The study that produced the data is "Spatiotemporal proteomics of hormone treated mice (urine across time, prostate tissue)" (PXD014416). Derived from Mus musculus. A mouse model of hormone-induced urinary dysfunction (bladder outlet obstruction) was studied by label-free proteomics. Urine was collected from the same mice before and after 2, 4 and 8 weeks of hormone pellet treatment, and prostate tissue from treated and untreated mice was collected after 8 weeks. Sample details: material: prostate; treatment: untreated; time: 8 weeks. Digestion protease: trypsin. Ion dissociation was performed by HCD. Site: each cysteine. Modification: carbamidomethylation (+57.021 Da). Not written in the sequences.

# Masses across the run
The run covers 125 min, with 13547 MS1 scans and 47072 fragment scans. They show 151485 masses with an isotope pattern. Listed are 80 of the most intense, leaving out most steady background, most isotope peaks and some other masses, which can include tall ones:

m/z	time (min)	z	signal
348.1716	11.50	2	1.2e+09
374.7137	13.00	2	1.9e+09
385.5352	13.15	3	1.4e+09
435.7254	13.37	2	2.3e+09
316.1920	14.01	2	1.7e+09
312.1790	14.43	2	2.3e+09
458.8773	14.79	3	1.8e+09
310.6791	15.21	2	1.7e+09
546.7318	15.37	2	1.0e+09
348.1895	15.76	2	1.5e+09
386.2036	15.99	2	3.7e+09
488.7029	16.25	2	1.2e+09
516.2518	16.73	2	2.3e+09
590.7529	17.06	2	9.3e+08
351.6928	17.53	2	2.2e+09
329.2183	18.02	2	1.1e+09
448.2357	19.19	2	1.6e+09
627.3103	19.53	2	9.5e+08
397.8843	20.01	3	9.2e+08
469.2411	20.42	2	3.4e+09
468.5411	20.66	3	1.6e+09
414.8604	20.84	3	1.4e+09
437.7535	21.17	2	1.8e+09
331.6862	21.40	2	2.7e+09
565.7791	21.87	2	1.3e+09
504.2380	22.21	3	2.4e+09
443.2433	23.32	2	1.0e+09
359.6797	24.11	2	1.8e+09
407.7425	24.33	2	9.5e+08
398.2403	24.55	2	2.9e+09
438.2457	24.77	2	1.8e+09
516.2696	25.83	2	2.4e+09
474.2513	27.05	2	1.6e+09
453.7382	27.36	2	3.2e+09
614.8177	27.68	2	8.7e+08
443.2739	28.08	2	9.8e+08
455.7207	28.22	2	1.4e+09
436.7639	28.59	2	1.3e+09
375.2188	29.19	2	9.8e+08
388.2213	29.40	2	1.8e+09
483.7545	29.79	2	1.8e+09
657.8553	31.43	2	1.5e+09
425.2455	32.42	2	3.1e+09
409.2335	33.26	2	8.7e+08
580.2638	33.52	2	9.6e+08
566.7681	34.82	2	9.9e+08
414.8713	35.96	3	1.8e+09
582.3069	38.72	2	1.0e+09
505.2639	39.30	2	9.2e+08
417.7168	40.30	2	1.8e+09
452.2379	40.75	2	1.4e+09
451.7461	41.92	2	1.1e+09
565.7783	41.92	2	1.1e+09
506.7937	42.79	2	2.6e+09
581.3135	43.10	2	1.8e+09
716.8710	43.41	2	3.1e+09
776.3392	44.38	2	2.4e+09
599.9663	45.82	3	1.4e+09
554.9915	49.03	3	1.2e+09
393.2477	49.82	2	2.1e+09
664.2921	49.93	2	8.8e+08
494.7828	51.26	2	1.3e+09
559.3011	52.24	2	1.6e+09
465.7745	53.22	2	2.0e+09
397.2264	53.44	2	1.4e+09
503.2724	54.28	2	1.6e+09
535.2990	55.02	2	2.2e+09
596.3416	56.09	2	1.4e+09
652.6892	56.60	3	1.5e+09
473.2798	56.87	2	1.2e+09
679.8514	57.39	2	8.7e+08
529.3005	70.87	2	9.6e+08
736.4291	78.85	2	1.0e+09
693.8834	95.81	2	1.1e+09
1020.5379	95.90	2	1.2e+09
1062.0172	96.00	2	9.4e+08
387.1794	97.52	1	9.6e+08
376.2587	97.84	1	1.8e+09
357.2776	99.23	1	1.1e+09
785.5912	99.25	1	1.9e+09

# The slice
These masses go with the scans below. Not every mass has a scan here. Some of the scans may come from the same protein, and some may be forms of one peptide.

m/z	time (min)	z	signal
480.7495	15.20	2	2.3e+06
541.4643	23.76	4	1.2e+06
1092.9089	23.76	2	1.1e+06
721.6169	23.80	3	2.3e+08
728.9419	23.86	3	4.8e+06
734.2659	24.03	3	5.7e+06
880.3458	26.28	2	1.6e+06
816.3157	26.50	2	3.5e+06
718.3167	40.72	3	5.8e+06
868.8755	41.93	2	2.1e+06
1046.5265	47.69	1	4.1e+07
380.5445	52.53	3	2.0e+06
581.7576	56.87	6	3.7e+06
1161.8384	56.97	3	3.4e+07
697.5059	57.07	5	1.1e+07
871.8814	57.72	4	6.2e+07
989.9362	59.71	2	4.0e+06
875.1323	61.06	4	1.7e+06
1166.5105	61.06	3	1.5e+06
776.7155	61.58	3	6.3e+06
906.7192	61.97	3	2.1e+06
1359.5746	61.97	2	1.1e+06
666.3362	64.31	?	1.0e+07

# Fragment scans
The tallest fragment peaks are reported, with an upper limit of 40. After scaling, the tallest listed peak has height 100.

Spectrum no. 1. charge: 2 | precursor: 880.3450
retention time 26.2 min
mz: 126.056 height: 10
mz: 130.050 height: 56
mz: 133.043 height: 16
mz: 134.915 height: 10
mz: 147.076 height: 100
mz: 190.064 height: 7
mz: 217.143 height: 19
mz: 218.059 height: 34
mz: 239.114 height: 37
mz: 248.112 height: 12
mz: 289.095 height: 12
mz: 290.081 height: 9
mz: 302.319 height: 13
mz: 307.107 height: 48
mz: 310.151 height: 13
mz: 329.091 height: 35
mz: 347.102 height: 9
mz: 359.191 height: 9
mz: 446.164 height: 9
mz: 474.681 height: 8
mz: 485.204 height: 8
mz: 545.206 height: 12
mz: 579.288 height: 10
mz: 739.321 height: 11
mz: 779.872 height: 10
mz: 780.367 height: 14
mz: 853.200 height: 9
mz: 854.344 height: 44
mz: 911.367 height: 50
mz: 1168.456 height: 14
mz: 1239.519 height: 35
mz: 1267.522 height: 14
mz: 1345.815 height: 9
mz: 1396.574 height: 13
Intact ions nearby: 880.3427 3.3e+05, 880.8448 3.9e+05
Matches:
1) HTAPTACDGPCVEGCQ (confidence 0.99)
Protein: Mucin-2 (Fcgbpl1, E9PVG8)
Assigned peaks: 130.050 [y1-NH3]; 133.043 [C(cam) immonium]; 147.076 [y1]; 190.064 [GC-CO internal]; 218.059 [GC internal]; 239.114 [b2]; 289.095 [y2-H2O]; 290.081 [y2-NH3]; 307.107 [y2]; 310.151 [b3]; 347.102 [y3-NH3]; 545.206 [PTACD internal]; 579.288 [b6]; 739.321 [b7]; 854.344 [b8]; 911.367 [b9]; 1168.456 [b11]; 1239.519 [a12]; 1267.522 [b12]; 1396.574 [b13]

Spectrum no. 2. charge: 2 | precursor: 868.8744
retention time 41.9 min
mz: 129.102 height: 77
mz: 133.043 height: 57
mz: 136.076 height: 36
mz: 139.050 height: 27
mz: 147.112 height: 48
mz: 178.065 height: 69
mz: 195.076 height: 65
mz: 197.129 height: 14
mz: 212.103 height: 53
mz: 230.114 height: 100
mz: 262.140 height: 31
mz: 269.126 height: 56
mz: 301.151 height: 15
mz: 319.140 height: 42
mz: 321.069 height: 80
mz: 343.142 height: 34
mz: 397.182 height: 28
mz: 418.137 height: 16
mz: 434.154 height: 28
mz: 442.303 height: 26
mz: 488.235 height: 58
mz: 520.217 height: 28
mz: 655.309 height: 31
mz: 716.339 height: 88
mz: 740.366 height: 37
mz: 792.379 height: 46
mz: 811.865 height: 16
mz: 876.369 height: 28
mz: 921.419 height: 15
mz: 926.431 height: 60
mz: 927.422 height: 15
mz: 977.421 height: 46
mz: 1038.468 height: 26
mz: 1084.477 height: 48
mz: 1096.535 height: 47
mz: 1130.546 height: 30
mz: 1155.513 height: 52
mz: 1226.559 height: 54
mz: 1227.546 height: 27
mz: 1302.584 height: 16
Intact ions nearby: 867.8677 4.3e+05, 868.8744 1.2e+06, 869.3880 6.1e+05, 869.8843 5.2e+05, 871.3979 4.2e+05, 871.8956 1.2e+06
Matches:
1) TQAGCEITCPVNSHY (confidence 0.99)
Protein: Mucin-2 (Fcgbpl1, E9PVG8)
Assigned peaks: 133.043 [C(cam) immonium]; 136.076 [Y immonium]; 212.103 [b2-H2O]; 230.114 [b2]; 301.151 [b3]; 319.140 [y2]; 418.137 [AGCE internal]; 520.217 [y4]; 716.339 [y6]; 876.369 [y7]; 977.421 [y8]

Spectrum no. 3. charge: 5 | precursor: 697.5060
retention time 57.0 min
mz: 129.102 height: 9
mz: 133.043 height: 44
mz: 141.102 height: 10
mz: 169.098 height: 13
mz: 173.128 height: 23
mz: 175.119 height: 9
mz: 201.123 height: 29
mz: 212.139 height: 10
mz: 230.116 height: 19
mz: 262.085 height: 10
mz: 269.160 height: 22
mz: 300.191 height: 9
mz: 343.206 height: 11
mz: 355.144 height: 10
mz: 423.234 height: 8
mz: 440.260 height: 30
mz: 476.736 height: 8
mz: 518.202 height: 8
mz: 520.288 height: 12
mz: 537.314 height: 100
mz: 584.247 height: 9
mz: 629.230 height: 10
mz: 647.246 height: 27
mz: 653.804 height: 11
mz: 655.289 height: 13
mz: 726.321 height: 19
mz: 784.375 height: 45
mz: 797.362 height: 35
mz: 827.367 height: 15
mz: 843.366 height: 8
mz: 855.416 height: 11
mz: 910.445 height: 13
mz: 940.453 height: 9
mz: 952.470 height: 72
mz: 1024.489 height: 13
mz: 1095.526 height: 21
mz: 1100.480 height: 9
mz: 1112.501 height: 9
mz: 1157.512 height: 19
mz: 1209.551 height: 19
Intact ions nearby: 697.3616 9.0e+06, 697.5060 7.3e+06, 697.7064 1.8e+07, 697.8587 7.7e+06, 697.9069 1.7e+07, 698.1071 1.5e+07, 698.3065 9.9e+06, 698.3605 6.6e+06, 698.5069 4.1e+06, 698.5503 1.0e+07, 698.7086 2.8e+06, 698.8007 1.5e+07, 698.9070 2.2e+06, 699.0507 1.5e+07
Matches:
1) TQAGCEITCPVNSHYELCGPPCPASCPPPAR (confidence 0.90)
Protein: Mucin-2 (Fcgbpl1, E9PVG8)
Assigned peaks: 133.043 [C(cam) immonium]; 141.102 [PA-CO internal]; 169.098 [PA internal]; 175.119 [y1]; 230.116 [b2]; 262.085 [TC internal]; 269.160 [y5^2]; 343.206 [y3]; 355.144 [PPC internal]; 423.234 [y4-NH3]; 440.260 [y4]; 476.736 [y9^2]; 518.202 [b5]; 520.288 [y5-NH3]; 537.314 [y5]; 629.230 [b6-H2O]; 647.246 [b6]; 653.804 [y12^2]; 784.375 [y7]; 843.366 [b8-H2O]; 855.416 [y8]; 952.470 [y9]; 1112.501 [y10]; 1209.551 [y11]

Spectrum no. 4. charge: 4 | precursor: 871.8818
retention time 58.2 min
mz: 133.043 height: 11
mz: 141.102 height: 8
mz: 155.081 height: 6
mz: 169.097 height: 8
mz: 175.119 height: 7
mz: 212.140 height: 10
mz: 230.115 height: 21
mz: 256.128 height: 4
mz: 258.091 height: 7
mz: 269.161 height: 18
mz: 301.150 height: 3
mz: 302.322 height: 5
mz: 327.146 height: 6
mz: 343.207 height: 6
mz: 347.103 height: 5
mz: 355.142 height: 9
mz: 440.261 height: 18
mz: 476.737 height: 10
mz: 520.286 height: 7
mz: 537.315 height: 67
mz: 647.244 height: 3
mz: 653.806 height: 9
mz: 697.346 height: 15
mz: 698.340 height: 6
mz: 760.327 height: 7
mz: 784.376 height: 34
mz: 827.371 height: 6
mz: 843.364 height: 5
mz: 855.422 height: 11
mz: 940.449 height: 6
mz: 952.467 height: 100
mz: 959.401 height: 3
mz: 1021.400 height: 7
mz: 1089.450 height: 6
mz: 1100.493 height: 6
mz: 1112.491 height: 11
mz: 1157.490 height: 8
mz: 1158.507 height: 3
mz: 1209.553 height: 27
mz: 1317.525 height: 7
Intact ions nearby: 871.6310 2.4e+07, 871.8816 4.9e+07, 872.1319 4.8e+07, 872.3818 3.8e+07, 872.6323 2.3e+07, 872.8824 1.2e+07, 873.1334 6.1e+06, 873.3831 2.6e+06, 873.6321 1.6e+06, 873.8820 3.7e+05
Matches:
1) TQAGCEITCPVNSHYELCGPPCPASCPPPAR with an M+1 precursor (confidence 0.98)
Protein: Mucin-2 (Fcgbpl1, E9PVG8)
Assigned peaks: 133.043 [C(cam) immonium]; 141.102 [PA-CO internal]; 155.081 [GP internal]; 169.097 [PA internal]; 175.119 [y1]; 230.115 [b2]; 256.128 [PAS internal]; 258.091 [CP internal]; 269.161 [y5^2]; 301.150 [b3]; 343.207 [y3]; 347.103 [GCE internal]; 355.142 [PPC internal]; 440.261 [y4]; 476.737 [y9^2]; 520.286 [y5-NH3]; 537.315 [y5]; 647.244 [b6]; 653.806 [y12^2]; 697.346 [y6]; 760.327 [b7]; 784.376 [y7]; 843.364 [b8-H2O]; 855.422 [y8]; 952.467 [y9]; 1021.400 [b9]; 1089.450 [b19^2]; 1112.491 [y10]; 1209.553 [y11]

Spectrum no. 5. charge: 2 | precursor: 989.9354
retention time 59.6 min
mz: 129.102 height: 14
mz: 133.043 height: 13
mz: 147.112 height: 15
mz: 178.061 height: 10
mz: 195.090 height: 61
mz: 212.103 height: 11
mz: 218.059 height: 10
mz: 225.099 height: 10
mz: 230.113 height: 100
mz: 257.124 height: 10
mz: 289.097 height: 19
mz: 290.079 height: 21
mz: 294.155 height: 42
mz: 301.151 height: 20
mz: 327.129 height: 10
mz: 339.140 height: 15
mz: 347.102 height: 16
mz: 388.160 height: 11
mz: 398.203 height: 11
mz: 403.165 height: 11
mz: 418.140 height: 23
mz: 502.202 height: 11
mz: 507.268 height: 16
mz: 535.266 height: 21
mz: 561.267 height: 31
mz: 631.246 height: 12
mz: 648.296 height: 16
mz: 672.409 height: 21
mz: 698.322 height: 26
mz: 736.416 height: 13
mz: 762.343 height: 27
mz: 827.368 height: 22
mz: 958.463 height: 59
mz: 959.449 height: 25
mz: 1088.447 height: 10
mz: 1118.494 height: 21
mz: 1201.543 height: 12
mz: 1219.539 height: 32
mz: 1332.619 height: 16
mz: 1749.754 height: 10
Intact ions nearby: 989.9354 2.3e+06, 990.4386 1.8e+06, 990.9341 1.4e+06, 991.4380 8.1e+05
Against scan 2, this peptide measures about 242.12 Da heavier. Shared peaks include that scan's b2 and b3. Moved by the same mass: that scan's y2 to 561.267 (y4 here), y4 to 762.343 (y6 here), y6 to 958.463 (y8 here), y7 to 1118.494 (y9 here), y8 to 1219.539 (y10 here).
Matches:
1) TQAGCEITCPVNSHYEL (confidence 0.98)
Protein: Mucin-2 (Fcgbpl1, E9PVG8)
Assigned peaks: 133.043 [C(cam) immonium]; 212.103 [b2-H2O]; 218.059 [GC internal]; 225.099 [SH internal]; 230.113 [b2]; 257.124 [QAG internal]; 289.097 [AGC internal]; 290.079 [CE internal]; 301.151 [b3]; 339.140 [NSH internal]; 347.102 [GCE internal]; 388.160 [SHY internal]; 398.203 [PVNS internal]; 403.165 [CEI internal]; 418.140 [AGCE internal]; 502.202 [NSHY internal]; 561.267 [y4]; 648.296 [y5]; 698.322 [PVNSHY internal]; 762.343 [y6]; 958.463 [y8]; 1118.494 [y9]; 1219.539 [y10]; 1332.619 [y11]; 1749.754 [y15]

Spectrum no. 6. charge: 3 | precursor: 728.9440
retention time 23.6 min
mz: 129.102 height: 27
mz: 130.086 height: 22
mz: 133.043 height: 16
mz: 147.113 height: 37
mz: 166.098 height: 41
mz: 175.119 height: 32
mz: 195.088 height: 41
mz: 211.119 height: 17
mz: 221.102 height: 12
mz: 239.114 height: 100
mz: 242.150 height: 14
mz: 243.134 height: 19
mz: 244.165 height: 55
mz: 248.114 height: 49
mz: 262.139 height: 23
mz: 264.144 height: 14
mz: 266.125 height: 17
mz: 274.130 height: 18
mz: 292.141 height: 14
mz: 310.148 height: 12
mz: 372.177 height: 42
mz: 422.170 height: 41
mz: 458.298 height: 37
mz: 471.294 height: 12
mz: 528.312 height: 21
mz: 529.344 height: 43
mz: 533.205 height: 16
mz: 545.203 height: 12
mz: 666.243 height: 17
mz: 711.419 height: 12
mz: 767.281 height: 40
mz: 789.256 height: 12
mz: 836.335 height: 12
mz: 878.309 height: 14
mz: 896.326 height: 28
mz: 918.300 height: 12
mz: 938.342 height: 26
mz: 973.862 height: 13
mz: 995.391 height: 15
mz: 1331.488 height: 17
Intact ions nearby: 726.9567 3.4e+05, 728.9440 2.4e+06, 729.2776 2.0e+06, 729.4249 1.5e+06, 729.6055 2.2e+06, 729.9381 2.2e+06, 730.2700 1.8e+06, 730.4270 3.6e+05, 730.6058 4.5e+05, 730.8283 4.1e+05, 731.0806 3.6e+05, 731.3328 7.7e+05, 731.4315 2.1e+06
Matches:
1) HTAPTACDGPCVEGCQCDK + a sodium ion in place of a proton (+21.982 Da) (site open) (confidence 0.40)
Protein: Mucin-2 (Fcgbpl1, E9PVG8), if the peptide is right
Assigned peaks: 129.102 [y1-H2O]; 130.086 [y1-NH3]; 133.043 [C(cam) immonium]; 147.113 [y1]; 211.119 [a2]; 221.102 [b2-H2O]; 239.114 [b2]; 262.139 [y2]; 292.141 [b3-H2O]; 310.148 [b3]; 422.170 [y3]; 533.205 [y4-NH3]; 545.203 [PTACD internal]; 666.243 [y11^2]; 767.281 [y6]; 836.335 [b8-H2O]; 918.300 [y7]; 938.342 [y16^2]; 973.862 [y17^2]; 1331.488 [y11]

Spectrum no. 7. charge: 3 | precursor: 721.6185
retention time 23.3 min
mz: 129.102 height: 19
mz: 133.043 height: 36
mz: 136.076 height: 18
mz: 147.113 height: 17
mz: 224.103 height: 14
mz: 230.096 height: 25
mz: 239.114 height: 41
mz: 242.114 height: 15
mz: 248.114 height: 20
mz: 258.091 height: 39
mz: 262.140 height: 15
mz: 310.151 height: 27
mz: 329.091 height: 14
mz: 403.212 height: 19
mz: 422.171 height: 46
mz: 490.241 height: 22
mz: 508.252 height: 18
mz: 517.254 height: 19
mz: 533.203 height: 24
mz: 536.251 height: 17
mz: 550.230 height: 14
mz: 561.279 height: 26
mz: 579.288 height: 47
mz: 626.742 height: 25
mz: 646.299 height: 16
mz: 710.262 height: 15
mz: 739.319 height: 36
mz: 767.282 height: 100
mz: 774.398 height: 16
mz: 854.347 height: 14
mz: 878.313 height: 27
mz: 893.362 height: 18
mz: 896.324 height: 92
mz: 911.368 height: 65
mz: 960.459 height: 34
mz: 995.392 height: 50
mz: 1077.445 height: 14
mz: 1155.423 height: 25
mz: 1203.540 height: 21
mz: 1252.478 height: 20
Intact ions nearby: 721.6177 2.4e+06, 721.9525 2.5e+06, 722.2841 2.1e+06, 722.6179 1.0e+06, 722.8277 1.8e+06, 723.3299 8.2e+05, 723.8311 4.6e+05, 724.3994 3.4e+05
Against scan 1, this peptide measures about 403.16 Da heavier. The peaks in common include that scan's b2, b3, b6, b7, b8 and b9. Shifted by that mass: scan 1's y1 to 550.230 (y4 here), y2 to 710.262 (y5 here).
Matches:
1) HTAPTACDGPCVEGCQCDK (confidence 0.99)
Protein: Mucin-2 (Fcgbpl1, E9PVG8)
Assigned peaks: 129.102 [y1-H2O]; 133.043 [C(cam) immonium]; 147.113 [y1]; 230.096 [PC-CO internal]; 239.114 [b2]; 258.091 [PC internal]; 262.140 [y2]; 310.151 [b3]; 422.171 [y3]; 490.241 [b5-H2O]; 508.252 [b5]; 533.203 [y4-NH3]; 550.230 [y4]; 561.279 [b6-H2O]; 579.288 [b6]; 626.742 [y10^2]; 710.262 [y5]; 739.319 [b7]; 767.282 [y6]; 854.347 [b8]; 878.313 [y7-H2O]; 893.362 [b9-H2O]; 896.324 [y7]; 911.368 [b9]; 995.392 [y8]; 1155.423 [y9]; 1252.478 [y10]

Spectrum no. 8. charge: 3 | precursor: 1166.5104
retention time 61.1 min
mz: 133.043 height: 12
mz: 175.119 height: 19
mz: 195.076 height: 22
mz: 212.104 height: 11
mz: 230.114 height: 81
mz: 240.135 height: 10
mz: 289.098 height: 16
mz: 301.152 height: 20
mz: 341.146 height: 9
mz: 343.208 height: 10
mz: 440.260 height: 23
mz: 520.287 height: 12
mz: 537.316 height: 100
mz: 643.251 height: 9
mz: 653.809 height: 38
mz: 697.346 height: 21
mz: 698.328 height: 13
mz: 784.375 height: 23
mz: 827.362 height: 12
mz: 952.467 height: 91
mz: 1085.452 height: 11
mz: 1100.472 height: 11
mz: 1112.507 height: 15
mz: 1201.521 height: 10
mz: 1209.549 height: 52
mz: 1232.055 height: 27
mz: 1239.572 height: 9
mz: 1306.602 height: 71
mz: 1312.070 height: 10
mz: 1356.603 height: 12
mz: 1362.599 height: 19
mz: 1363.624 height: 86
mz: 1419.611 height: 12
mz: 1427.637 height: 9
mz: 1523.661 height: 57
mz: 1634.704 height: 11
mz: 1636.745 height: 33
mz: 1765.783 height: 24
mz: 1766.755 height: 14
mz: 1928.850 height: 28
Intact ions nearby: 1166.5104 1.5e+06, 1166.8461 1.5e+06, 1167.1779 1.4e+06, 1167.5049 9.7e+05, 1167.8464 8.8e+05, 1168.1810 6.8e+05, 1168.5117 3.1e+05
Relative to scan 3, this peptide measures about 14.02 Da heavier. Shared peaks include that scan's y3, y4, y5, y7, y9, y10, y11 and y12^2.
Matches:
1) TQAGCE(me)ITCPVNSHYELCGPPCPASCPPPAR (confidence 0.90)
Protein: Mucin-2 (Fcgbpl1, E9PVG8)
Assigned peaks: 133.043 [C(cam) immonium]; 175.119 [y1]; 212.104 [b2-H2O]; 230.114 [b2]; 289.098 [AGC internal]; 301.152 [b3]; 341.146 [b4-NH3]; 343.208 [y3]; 440.260 [y4]; 520.287 [y5-NH3]; 537.316 [y5]; 643.251 [b6-H2O]; 653.809 [y12^2]; 697.346 [y6]; 698.328 [PVNSHY internal]; 784.375 [y7]; 952.467 [y9]; 1112.507 [y10]; 1209.549 [y11]; 1232.055 [y22^2]; 1306.602 [y12]; 1312.070 [y23^2]; 1362.599 [y24^2]; 1363.624 [y13]; 1523.661 [y14]; 1634.704 [y29^2]; 1636.745 [y15]; 1765.783 [y16]; 1928.850 [y17]

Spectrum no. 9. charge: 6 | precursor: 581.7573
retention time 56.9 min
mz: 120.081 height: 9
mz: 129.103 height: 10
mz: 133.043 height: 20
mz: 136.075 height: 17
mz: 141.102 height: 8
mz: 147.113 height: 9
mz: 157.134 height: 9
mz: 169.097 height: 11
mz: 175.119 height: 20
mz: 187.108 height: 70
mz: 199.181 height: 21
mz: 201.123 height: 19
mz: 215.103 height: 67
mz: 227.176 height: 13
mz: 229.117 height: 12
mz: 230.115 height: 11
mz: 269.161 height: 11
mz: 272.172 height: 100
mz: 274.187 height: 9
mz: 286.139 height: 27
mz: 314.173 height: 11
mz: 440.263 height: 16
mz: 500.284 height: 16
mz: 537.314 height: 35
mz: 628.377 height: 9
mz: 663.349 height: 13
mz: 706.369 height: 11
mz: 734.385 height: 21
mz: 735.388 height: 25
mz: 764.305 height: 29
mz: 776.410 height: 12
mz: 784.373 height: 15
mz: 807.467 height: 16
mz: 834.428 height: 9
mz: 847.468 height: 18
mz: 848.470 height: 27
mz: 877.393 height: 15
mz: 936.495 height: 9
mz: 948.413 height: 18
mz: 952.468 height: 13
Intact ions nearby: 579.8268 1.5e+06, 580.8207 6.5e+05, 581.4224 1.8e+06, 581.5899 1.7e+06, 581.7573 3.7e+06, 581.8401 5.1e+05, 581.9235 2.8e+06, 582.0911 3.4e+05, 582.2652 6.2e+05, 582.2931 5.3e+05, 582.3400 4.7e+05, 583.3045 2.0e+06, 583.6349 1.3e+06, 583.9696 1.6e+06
Matches:
1) TQAGCEITCPVNSHYELCGPPCPASCPPPAR with an M+2 precursor (confidence 0.60)
Protein: Mucin-2 (Fcgbpl1, E9PVG8), if the peptide is right
Assigned peaks: 133.043 [C(cam) immonium]; 136.075 [Y immonium]; 175.119 [y1]; 230.115 [b2]; 269.161 [y5^2]; 440.263 [y4]; 537.314 [y5]; 784.373 [y7]; 952.468 [y9]

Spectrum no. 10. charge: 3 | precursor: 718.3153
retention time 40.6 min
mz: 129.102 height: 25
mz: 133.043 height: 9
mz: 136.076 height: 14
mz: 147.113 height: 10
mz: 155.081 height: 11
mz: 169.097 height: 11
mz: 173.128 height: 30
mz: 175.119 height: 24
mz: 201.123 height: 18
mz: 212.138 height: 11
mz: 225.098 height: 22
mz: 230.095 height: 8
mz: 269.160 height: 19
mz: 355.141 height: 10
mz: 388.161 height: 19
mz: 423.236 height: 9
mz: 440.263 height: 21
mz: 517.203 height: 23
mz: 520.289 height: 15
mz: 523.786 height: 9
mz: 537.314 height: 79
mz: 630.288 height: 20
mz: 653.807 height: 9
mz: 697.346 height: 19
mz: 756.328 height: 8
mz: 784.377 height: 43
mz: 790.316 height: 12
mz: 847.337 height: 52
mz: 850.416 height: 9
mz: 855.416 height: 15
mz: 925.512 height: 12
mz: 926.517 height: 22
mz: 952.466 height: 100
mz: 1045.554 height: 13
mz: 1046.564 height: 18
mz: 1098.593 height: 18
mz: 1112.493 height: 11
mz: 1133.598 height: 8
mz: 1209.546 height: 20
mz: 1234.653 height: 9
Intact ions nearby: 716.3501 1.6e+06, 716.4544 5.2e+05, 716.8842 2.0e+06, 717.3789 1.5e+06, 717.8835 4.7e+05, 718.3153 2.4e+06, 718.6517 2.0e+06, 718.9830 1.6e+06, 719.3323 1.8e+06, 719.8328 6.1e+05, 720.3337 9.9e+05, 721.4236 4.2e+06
Against scan 3, the neutral mass is about 1330.57 Da lighter. Recurring here: scan 3's y5, y5^2, y7, y8, y9, y10, y11 and y12^2.
Matches:
1) SHYELCGPPCPASCPPPAR (confidence 0.99)
Protein: Mucin-2 (Fcgbpl1, E9PVG8)
Assigned peaks: 133.043 [C(cam) immonium]; 136.076 [Y immonium]; 155.081 [GP internal]; 169.097 [PA internal]; 175.119 [y1]; 225.098 [b2]; 269.160 [y5^2]; 355.141 [PPC internal]; 388.161 [b3]; 423.236 [y4-NH3]; 440.263 [y4]; 517.203 [b4]; 520.289 [y5-NH3]; 537.314 [y5]; 630.288 [b5]; 653.807 [y12^2]; 697.346 [y6]; 784.377 [y7]; 790.316 [b6]; 847.337 [b7]; 855.416 [y8]; 952.466 [y9]; 1112.493 [y10]; 1209.546 [y11]

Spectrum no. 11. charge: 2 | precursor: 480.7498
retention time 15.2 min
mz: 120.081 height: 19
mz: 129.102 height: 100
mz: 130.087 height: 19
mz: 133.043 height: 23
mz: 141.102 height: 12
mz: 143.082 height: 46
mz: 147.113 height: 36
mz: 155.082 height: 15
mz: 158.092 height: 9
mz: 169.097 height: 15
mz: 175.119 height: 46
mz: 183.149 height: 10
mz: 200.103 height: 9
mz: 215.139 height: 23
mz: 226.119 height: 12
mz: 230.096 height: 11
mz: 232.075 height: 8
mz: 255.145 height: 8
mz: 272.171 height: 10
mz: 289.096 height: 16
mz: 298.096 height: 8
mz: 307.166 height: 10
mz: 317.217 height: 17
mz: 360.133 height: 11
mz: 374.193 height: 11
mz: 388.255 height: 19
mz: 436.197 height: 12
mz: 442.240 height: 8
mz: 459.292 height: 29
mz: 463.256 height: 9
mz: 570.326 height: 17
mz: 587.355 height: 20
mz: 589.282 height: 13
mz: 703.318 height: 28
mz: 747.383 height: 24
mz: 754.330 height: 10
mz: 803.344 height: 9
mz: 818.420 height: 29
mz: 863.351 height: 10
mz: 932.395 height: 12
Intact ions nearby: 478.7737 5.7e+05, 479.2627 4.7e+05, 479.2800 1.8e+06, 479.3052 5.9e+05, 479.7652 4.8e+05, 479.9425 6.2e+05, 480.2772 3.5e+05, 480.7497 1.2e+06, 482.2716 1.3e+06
Matches:
1) AAACQAAGIK (confidence 0.99)
Protein: Mucin-2 (Fcgbpl1, E9PVG8)
Assigned peaks: 129.102 [y1-H2O]; 130.087 [y1-NH3]; 133.043 [C(cam) immonium]; 143.082 [b2]; 147.113 [y1]; 200.103 [AAG internal]; 317.217 [y3]; 360.133 [ACQ internal]; 374.193 [y7^2]; 388.255 [y4]; 459.292 [y5]; 570.326 [y6-NH3]; 587.355 [y6]; 747.383 [y7]; 818.420 [y8]

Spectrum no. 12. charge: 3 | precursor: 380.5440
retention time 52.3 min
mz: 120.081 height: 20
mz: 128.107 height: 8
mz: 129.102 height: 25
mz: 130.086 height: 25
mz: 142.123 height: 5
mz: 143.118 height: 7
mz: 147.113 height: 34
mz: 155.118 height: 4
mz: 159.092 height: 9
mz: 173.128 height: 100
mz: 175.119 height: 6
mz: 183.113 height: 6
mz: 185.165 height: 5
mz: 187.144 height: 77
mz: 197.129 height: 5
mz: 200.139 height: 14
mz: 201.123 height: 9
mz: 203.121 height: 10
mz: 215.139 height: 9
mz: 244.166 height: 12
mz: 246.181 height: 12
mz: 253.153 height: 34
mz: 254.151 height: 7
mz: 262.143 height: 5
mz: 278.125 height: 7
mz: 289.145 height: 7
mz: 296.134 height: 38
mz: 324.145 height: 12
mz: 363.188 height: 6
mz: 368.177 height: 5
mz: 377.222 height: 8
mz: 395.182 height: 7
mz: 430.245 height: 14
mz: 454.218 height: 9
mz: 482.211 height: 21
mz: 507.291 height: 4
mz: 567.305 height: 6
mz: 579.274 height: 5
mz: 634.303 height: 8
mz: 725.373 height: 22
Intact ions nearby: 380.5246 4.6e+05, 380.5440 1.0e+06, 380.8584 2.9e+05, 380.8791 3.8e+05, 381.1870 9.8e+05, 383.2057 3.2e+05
Matches:
1) SLTLSAHWPK (confidence 0.99)
Protein: Mucin-2 (Fcgbpl1, E9PVG8)
Assigned peaks: 129.102 [y1-H2O]; 130.086 [y1-NH3]; 147.113 [y1]; 159.092 [W immonium]; 173.128 [a2]; 183.113 [b2-H2O]; 201.123 [b2]; 244.166 [y2]; 278.125 [SAH-H2O internal]; 296.134 [SAH internal]; 363.188 [y6^2]; 395.182 [AHW internal]; 430.245 [y3]; 482.211 [SAHW internal]; 567.305 [y4]; 725.373 [y6]

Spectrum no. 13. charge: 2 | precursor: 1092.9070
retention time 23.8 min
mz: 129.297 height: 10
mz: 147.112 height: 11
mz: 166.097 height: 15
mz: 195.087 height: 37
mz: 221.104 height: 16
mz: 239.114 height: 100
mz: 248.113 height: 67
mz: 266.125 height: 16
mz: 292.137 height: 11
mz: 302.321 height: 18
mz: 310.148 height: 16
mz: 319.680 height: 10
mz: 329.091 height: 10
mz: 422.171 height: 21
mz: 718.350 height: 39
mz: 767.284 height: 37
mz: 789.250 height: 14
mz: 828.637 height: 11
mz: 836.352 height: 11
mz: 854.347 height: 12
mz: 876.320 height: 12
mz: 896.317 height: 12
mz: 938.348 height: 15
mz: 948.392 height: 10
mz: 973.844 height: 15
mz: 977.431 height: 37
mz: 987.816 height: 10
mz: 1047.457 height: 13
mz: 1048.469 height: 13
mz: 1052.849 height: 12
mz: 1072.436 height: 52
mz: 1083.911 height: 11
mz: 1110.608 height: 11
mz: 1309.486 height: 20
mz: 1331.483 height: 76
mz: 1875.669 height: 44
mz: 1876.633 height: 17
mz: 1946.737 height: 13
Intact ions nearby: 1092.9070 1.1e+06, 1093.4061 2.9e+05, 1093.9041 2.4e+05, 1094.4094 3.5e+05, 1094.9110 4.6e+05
Matches:
1) HTAPTACDGPCVEGCQCDK with a sodium ion in place of a proton (+21.982 Da) (unlocalised) (confidence 0.40)
Protein: Mucin-2 (Fcgbpl1, E9PVG8), if the peptide is right
Assigned peaks: 147.112 [y1]; 221.104 [b2-H2O]; 239.114 [b2]; 292.137 [b3-H2O]; 310.148 [b3]; 422.171 [y3]; 767.284 [y6]; 876.320 [b8]; 896.317 [y7]; 938.348 [y16^2]; 973.844 [y17^2]; 1083.911 [prec-H2O^2]; 1309.486 [y11]; 1875.669 [y16]; 1946.737 [y17]

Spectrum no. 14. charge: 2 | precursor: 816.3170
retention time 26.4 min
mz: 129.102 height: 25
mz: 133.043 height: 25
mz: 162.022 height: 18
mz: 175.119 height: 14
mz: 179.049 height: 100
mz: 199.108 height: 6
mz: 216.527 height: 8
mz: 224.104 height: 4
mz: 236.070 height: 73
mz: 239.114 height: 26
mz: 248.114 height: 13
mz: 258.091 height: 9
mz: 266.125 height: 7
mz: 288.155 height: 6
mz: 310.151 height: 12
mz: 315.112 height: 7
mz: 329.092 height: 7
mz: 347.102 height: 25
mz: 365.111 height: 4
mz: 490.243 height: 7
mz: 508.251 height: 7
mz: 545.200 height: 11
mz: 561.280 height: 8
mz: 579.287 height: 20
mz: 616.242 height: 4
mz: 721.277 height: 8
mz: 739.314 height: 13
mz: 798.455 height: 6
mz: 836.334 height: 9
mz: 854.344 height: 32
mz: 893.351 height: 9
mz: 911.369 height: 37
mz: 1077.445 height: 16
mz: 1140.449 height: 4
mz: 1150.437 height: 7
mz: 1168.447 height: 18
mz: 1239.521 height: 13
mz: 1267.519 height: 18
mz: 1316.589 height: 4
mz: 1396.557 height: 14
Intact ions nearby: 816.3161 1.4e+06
Relative to scan 1, the neutral mass is about 128.06 Da lighter. Recurring here: that scan's b3, b6, b7, b8, b9, b11, b12 and b13. Moved by the same mass: that scan's y2 to 179.049 (y1 here).
Matches:
1) HTAPTACDGPCVEGC (confidence 0.99)
Protein: Mucin-2 (Fcgbpl1, E9PVG8)
Assigned peaks: 133.043 [C(cam) immonium]; 179.049 [y1]; 199.108 [PT internal]; 236.070 [y2]; 239.114 [b2]; 258.091 [PC internal]; 310.151 [b3]; 315.112 [GPC internal]; 347.102 [y3-H2O]; 365.111 [y3]; 490.243 [b5-H2O]; 508.251 [b5]; 545.200 [PTACD internal]; 561.280 [b6-H2O]; 579.287 [b6]; 739.314 [b7]; 836.334 [b8-H2O]; 854.344 [b8]; 893.351 [b9-H2O]; 911.369 [b9]; 1140.449 [a11]; 1150.437 [b11-H2O]; 1168.447 [b11]; 1239.521 [a12]; 1267.519 [b12]; 1396.557 [b13]

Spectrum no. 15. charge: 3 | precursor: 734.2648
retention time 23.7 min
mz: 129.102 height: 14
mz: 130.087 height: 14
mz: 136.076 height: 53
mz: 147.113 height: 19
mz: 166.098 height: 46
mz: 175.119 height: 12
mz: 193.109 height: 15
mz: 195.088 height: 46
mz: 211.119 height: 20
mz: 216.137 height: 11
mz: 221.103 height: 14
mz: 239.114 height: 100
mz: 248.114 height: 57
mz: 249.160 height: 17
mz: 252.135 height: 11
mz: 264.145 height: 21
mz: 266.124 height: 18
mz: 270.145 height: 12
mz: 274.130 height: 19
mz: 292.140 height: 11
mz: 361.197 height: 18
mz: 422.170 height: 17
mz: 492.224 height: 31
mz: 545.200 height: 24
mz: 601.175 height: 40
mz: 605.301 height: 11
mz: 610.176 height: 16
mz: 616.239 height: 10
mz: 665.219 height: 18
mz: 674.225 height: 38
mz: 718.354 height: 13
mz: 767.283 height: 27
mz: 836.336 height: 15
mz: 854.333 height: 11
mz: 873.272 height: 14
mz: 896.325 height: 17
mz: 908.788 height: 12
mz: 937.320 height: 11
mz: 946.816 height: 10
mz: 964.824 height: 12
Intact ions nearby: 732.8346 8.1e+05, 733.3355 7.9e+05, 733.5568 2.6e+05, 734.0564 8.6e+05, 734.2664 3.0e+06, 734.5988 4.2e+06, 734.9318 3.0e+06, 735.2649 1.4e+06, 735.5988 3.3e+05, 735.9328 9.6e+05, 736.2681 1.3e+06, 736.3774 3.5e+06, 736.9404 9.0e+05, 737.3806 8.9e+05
Matches: none found

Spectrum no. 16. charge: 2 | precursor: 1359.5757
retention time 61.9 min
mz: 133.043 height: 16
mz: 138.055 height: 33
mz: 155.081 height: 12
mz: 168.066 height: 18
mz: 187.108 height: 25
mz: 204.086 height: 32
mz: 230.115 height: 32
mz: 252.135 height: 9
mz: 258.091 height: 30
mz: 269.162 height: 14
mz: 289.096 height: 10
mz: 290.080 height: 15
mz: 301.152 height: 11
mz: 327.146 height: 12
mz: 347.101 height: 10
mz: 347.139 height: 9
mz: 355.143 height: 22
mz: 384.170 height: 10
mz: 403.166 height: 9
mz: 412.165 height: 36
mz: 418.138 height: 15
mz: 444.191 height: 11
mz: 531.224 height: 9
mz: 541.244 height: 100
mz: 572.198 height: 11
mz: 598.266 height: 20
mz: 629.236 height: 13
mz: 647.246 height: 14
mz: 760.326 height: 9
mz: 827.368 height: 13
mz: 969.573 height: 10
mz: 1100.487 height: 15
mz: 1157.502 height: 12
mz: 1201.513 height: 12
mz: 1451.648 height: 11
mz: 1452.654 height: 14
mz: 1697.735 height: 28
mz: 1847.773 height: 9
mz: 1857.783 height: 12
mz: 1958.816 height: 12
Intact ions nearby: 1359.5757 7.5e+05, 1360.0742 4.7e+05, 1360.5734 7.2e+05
Against scan 5, the neutral mass is about 739.28 Da heavier. Recurring here: scan 5's b2 and b3. Moved by the same mass: that scan's y8 to 1697.735 (y15 here), y9 to 1857.783 (y16 here), y10 to 1958.816 (y17 here).
Matches:
1) TQAGCEITCPVNSHYELCGPPCPA (confidence 0.99)
Protein: Mucin-2 (Fcgbpl1, E9PVG8)
Assigned peaks: 133.043 [C(cam) immonium]; 155.081 [GP internal]; 187.108 [y2]; 230.115 [b2]; 252.135 [GPP internal]; 258.091 [CP internal]; 289.096 [AGC internal]; 290.080 [CE internal]; 301.152 [b3]; 347.101 [GCE internal]; 347.139 [y3]; 355.143 [PPC internal]; 403.166 [CEI internal]; 412.165 [CGPP internal]; 418.138 [AGCE internal]; 444.191 [y4]; 541.244 [y5]; 598.266 [y6]; 629.236 [b6-H2O]; 647.246 [b6]; 760.326 [b7]; 1697.735 [y15]; 1847.773 [b16]; 1857.783 [y16]; 1958.816 [y17]

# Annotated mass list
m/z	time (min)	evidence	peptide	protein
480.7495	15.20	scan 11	AAACQAAGIK	Fcgbpl1
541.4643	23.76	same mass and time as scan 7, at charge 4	HTAPTACDGPCVEGCQCDK	Fcgbpl1
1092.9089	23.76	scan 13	HTAPTACDGPCVEGCQCDK with a sodium ion in place of a proton (+21.982 Da) (unlocalised) (only a guess)	Fcgbpl1, if the peptide is right
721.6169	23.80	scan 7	HTAPTACDGPCVEGCQCDK	Fcgbpl1
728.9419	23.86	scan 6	HTAPTACDGPCVEGCQCDK and a sodium ion in place of a proton (+21.982 Da), position not fixed by the fragments (only a guess)	Fcgbpl1, if the peptide is right
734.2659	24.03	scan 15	unknown	-
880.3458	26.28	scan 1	HTAPTACDGPCVEGCQ	Fcgbpl1
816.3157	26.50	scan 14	HTAPTACDGPCVEGC	Fcgbpl1
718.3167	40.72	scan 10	SHYELCGPPCPASCPPPAR	Fcgbpl1
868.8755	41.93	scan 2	TQAGCEITCPVNSHY	Fcgbpl1
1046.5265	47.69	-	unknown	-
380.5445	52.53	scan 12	SLTLSAHWPK	Fcgbpl1
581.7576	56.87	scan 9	TQAGCEITCPVNSHYELCGPPCPASCPPPAR with an M+2 precursor (uncertain)	Fcgbpl1, if the peptide is right
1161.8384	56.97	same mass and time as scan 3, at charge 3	TQAGCEITCPVNSHYELCGPPCPASCPPPAR	Fcgbpl1
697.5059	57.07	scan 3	TQAGCEITCPVNSHYELCGPPCPASCPPPAR	Fcgbpl1
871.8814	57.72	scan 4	TQAGCEITCPVNSHYELCGPPCPASCPPPAR with an M+1 precursor	Fcgbpl1
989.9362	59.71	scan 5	TQAGCEITCPVNSHYEL	Fcgbpl1
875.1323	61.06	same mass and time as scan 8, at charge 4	TQAGCE(me)ITCPVNSHYELCGPPCPASCPPPAR	Fcgbpl1
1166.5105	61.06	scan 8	TQAGCE(me)ITCPVNSHYELCGPPCPASCPPPAR	Fcgbpl1
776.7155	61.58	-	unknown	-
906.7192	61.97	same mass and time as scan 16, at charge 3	TQAGCEITCPVNSHYELCGPPCPA	Fcgbpl1
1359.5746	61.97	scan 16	TQAGCEITCPVNSHYELCGPPCPA	Fcgbpl1
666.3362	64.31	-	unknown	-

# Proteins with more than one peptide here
- Scans 1, 2, 3, 4, 5, 7, 8, 10, 11, 12, 14 and 16: 10 peptides of Mucin-2 (Fcgbpl1, E9PVG8). These scans cover residues 1506-1515, 1521-1570 and 1719-1728 of its 2581 residues. Scans 6, 9 and 13 may belong here too.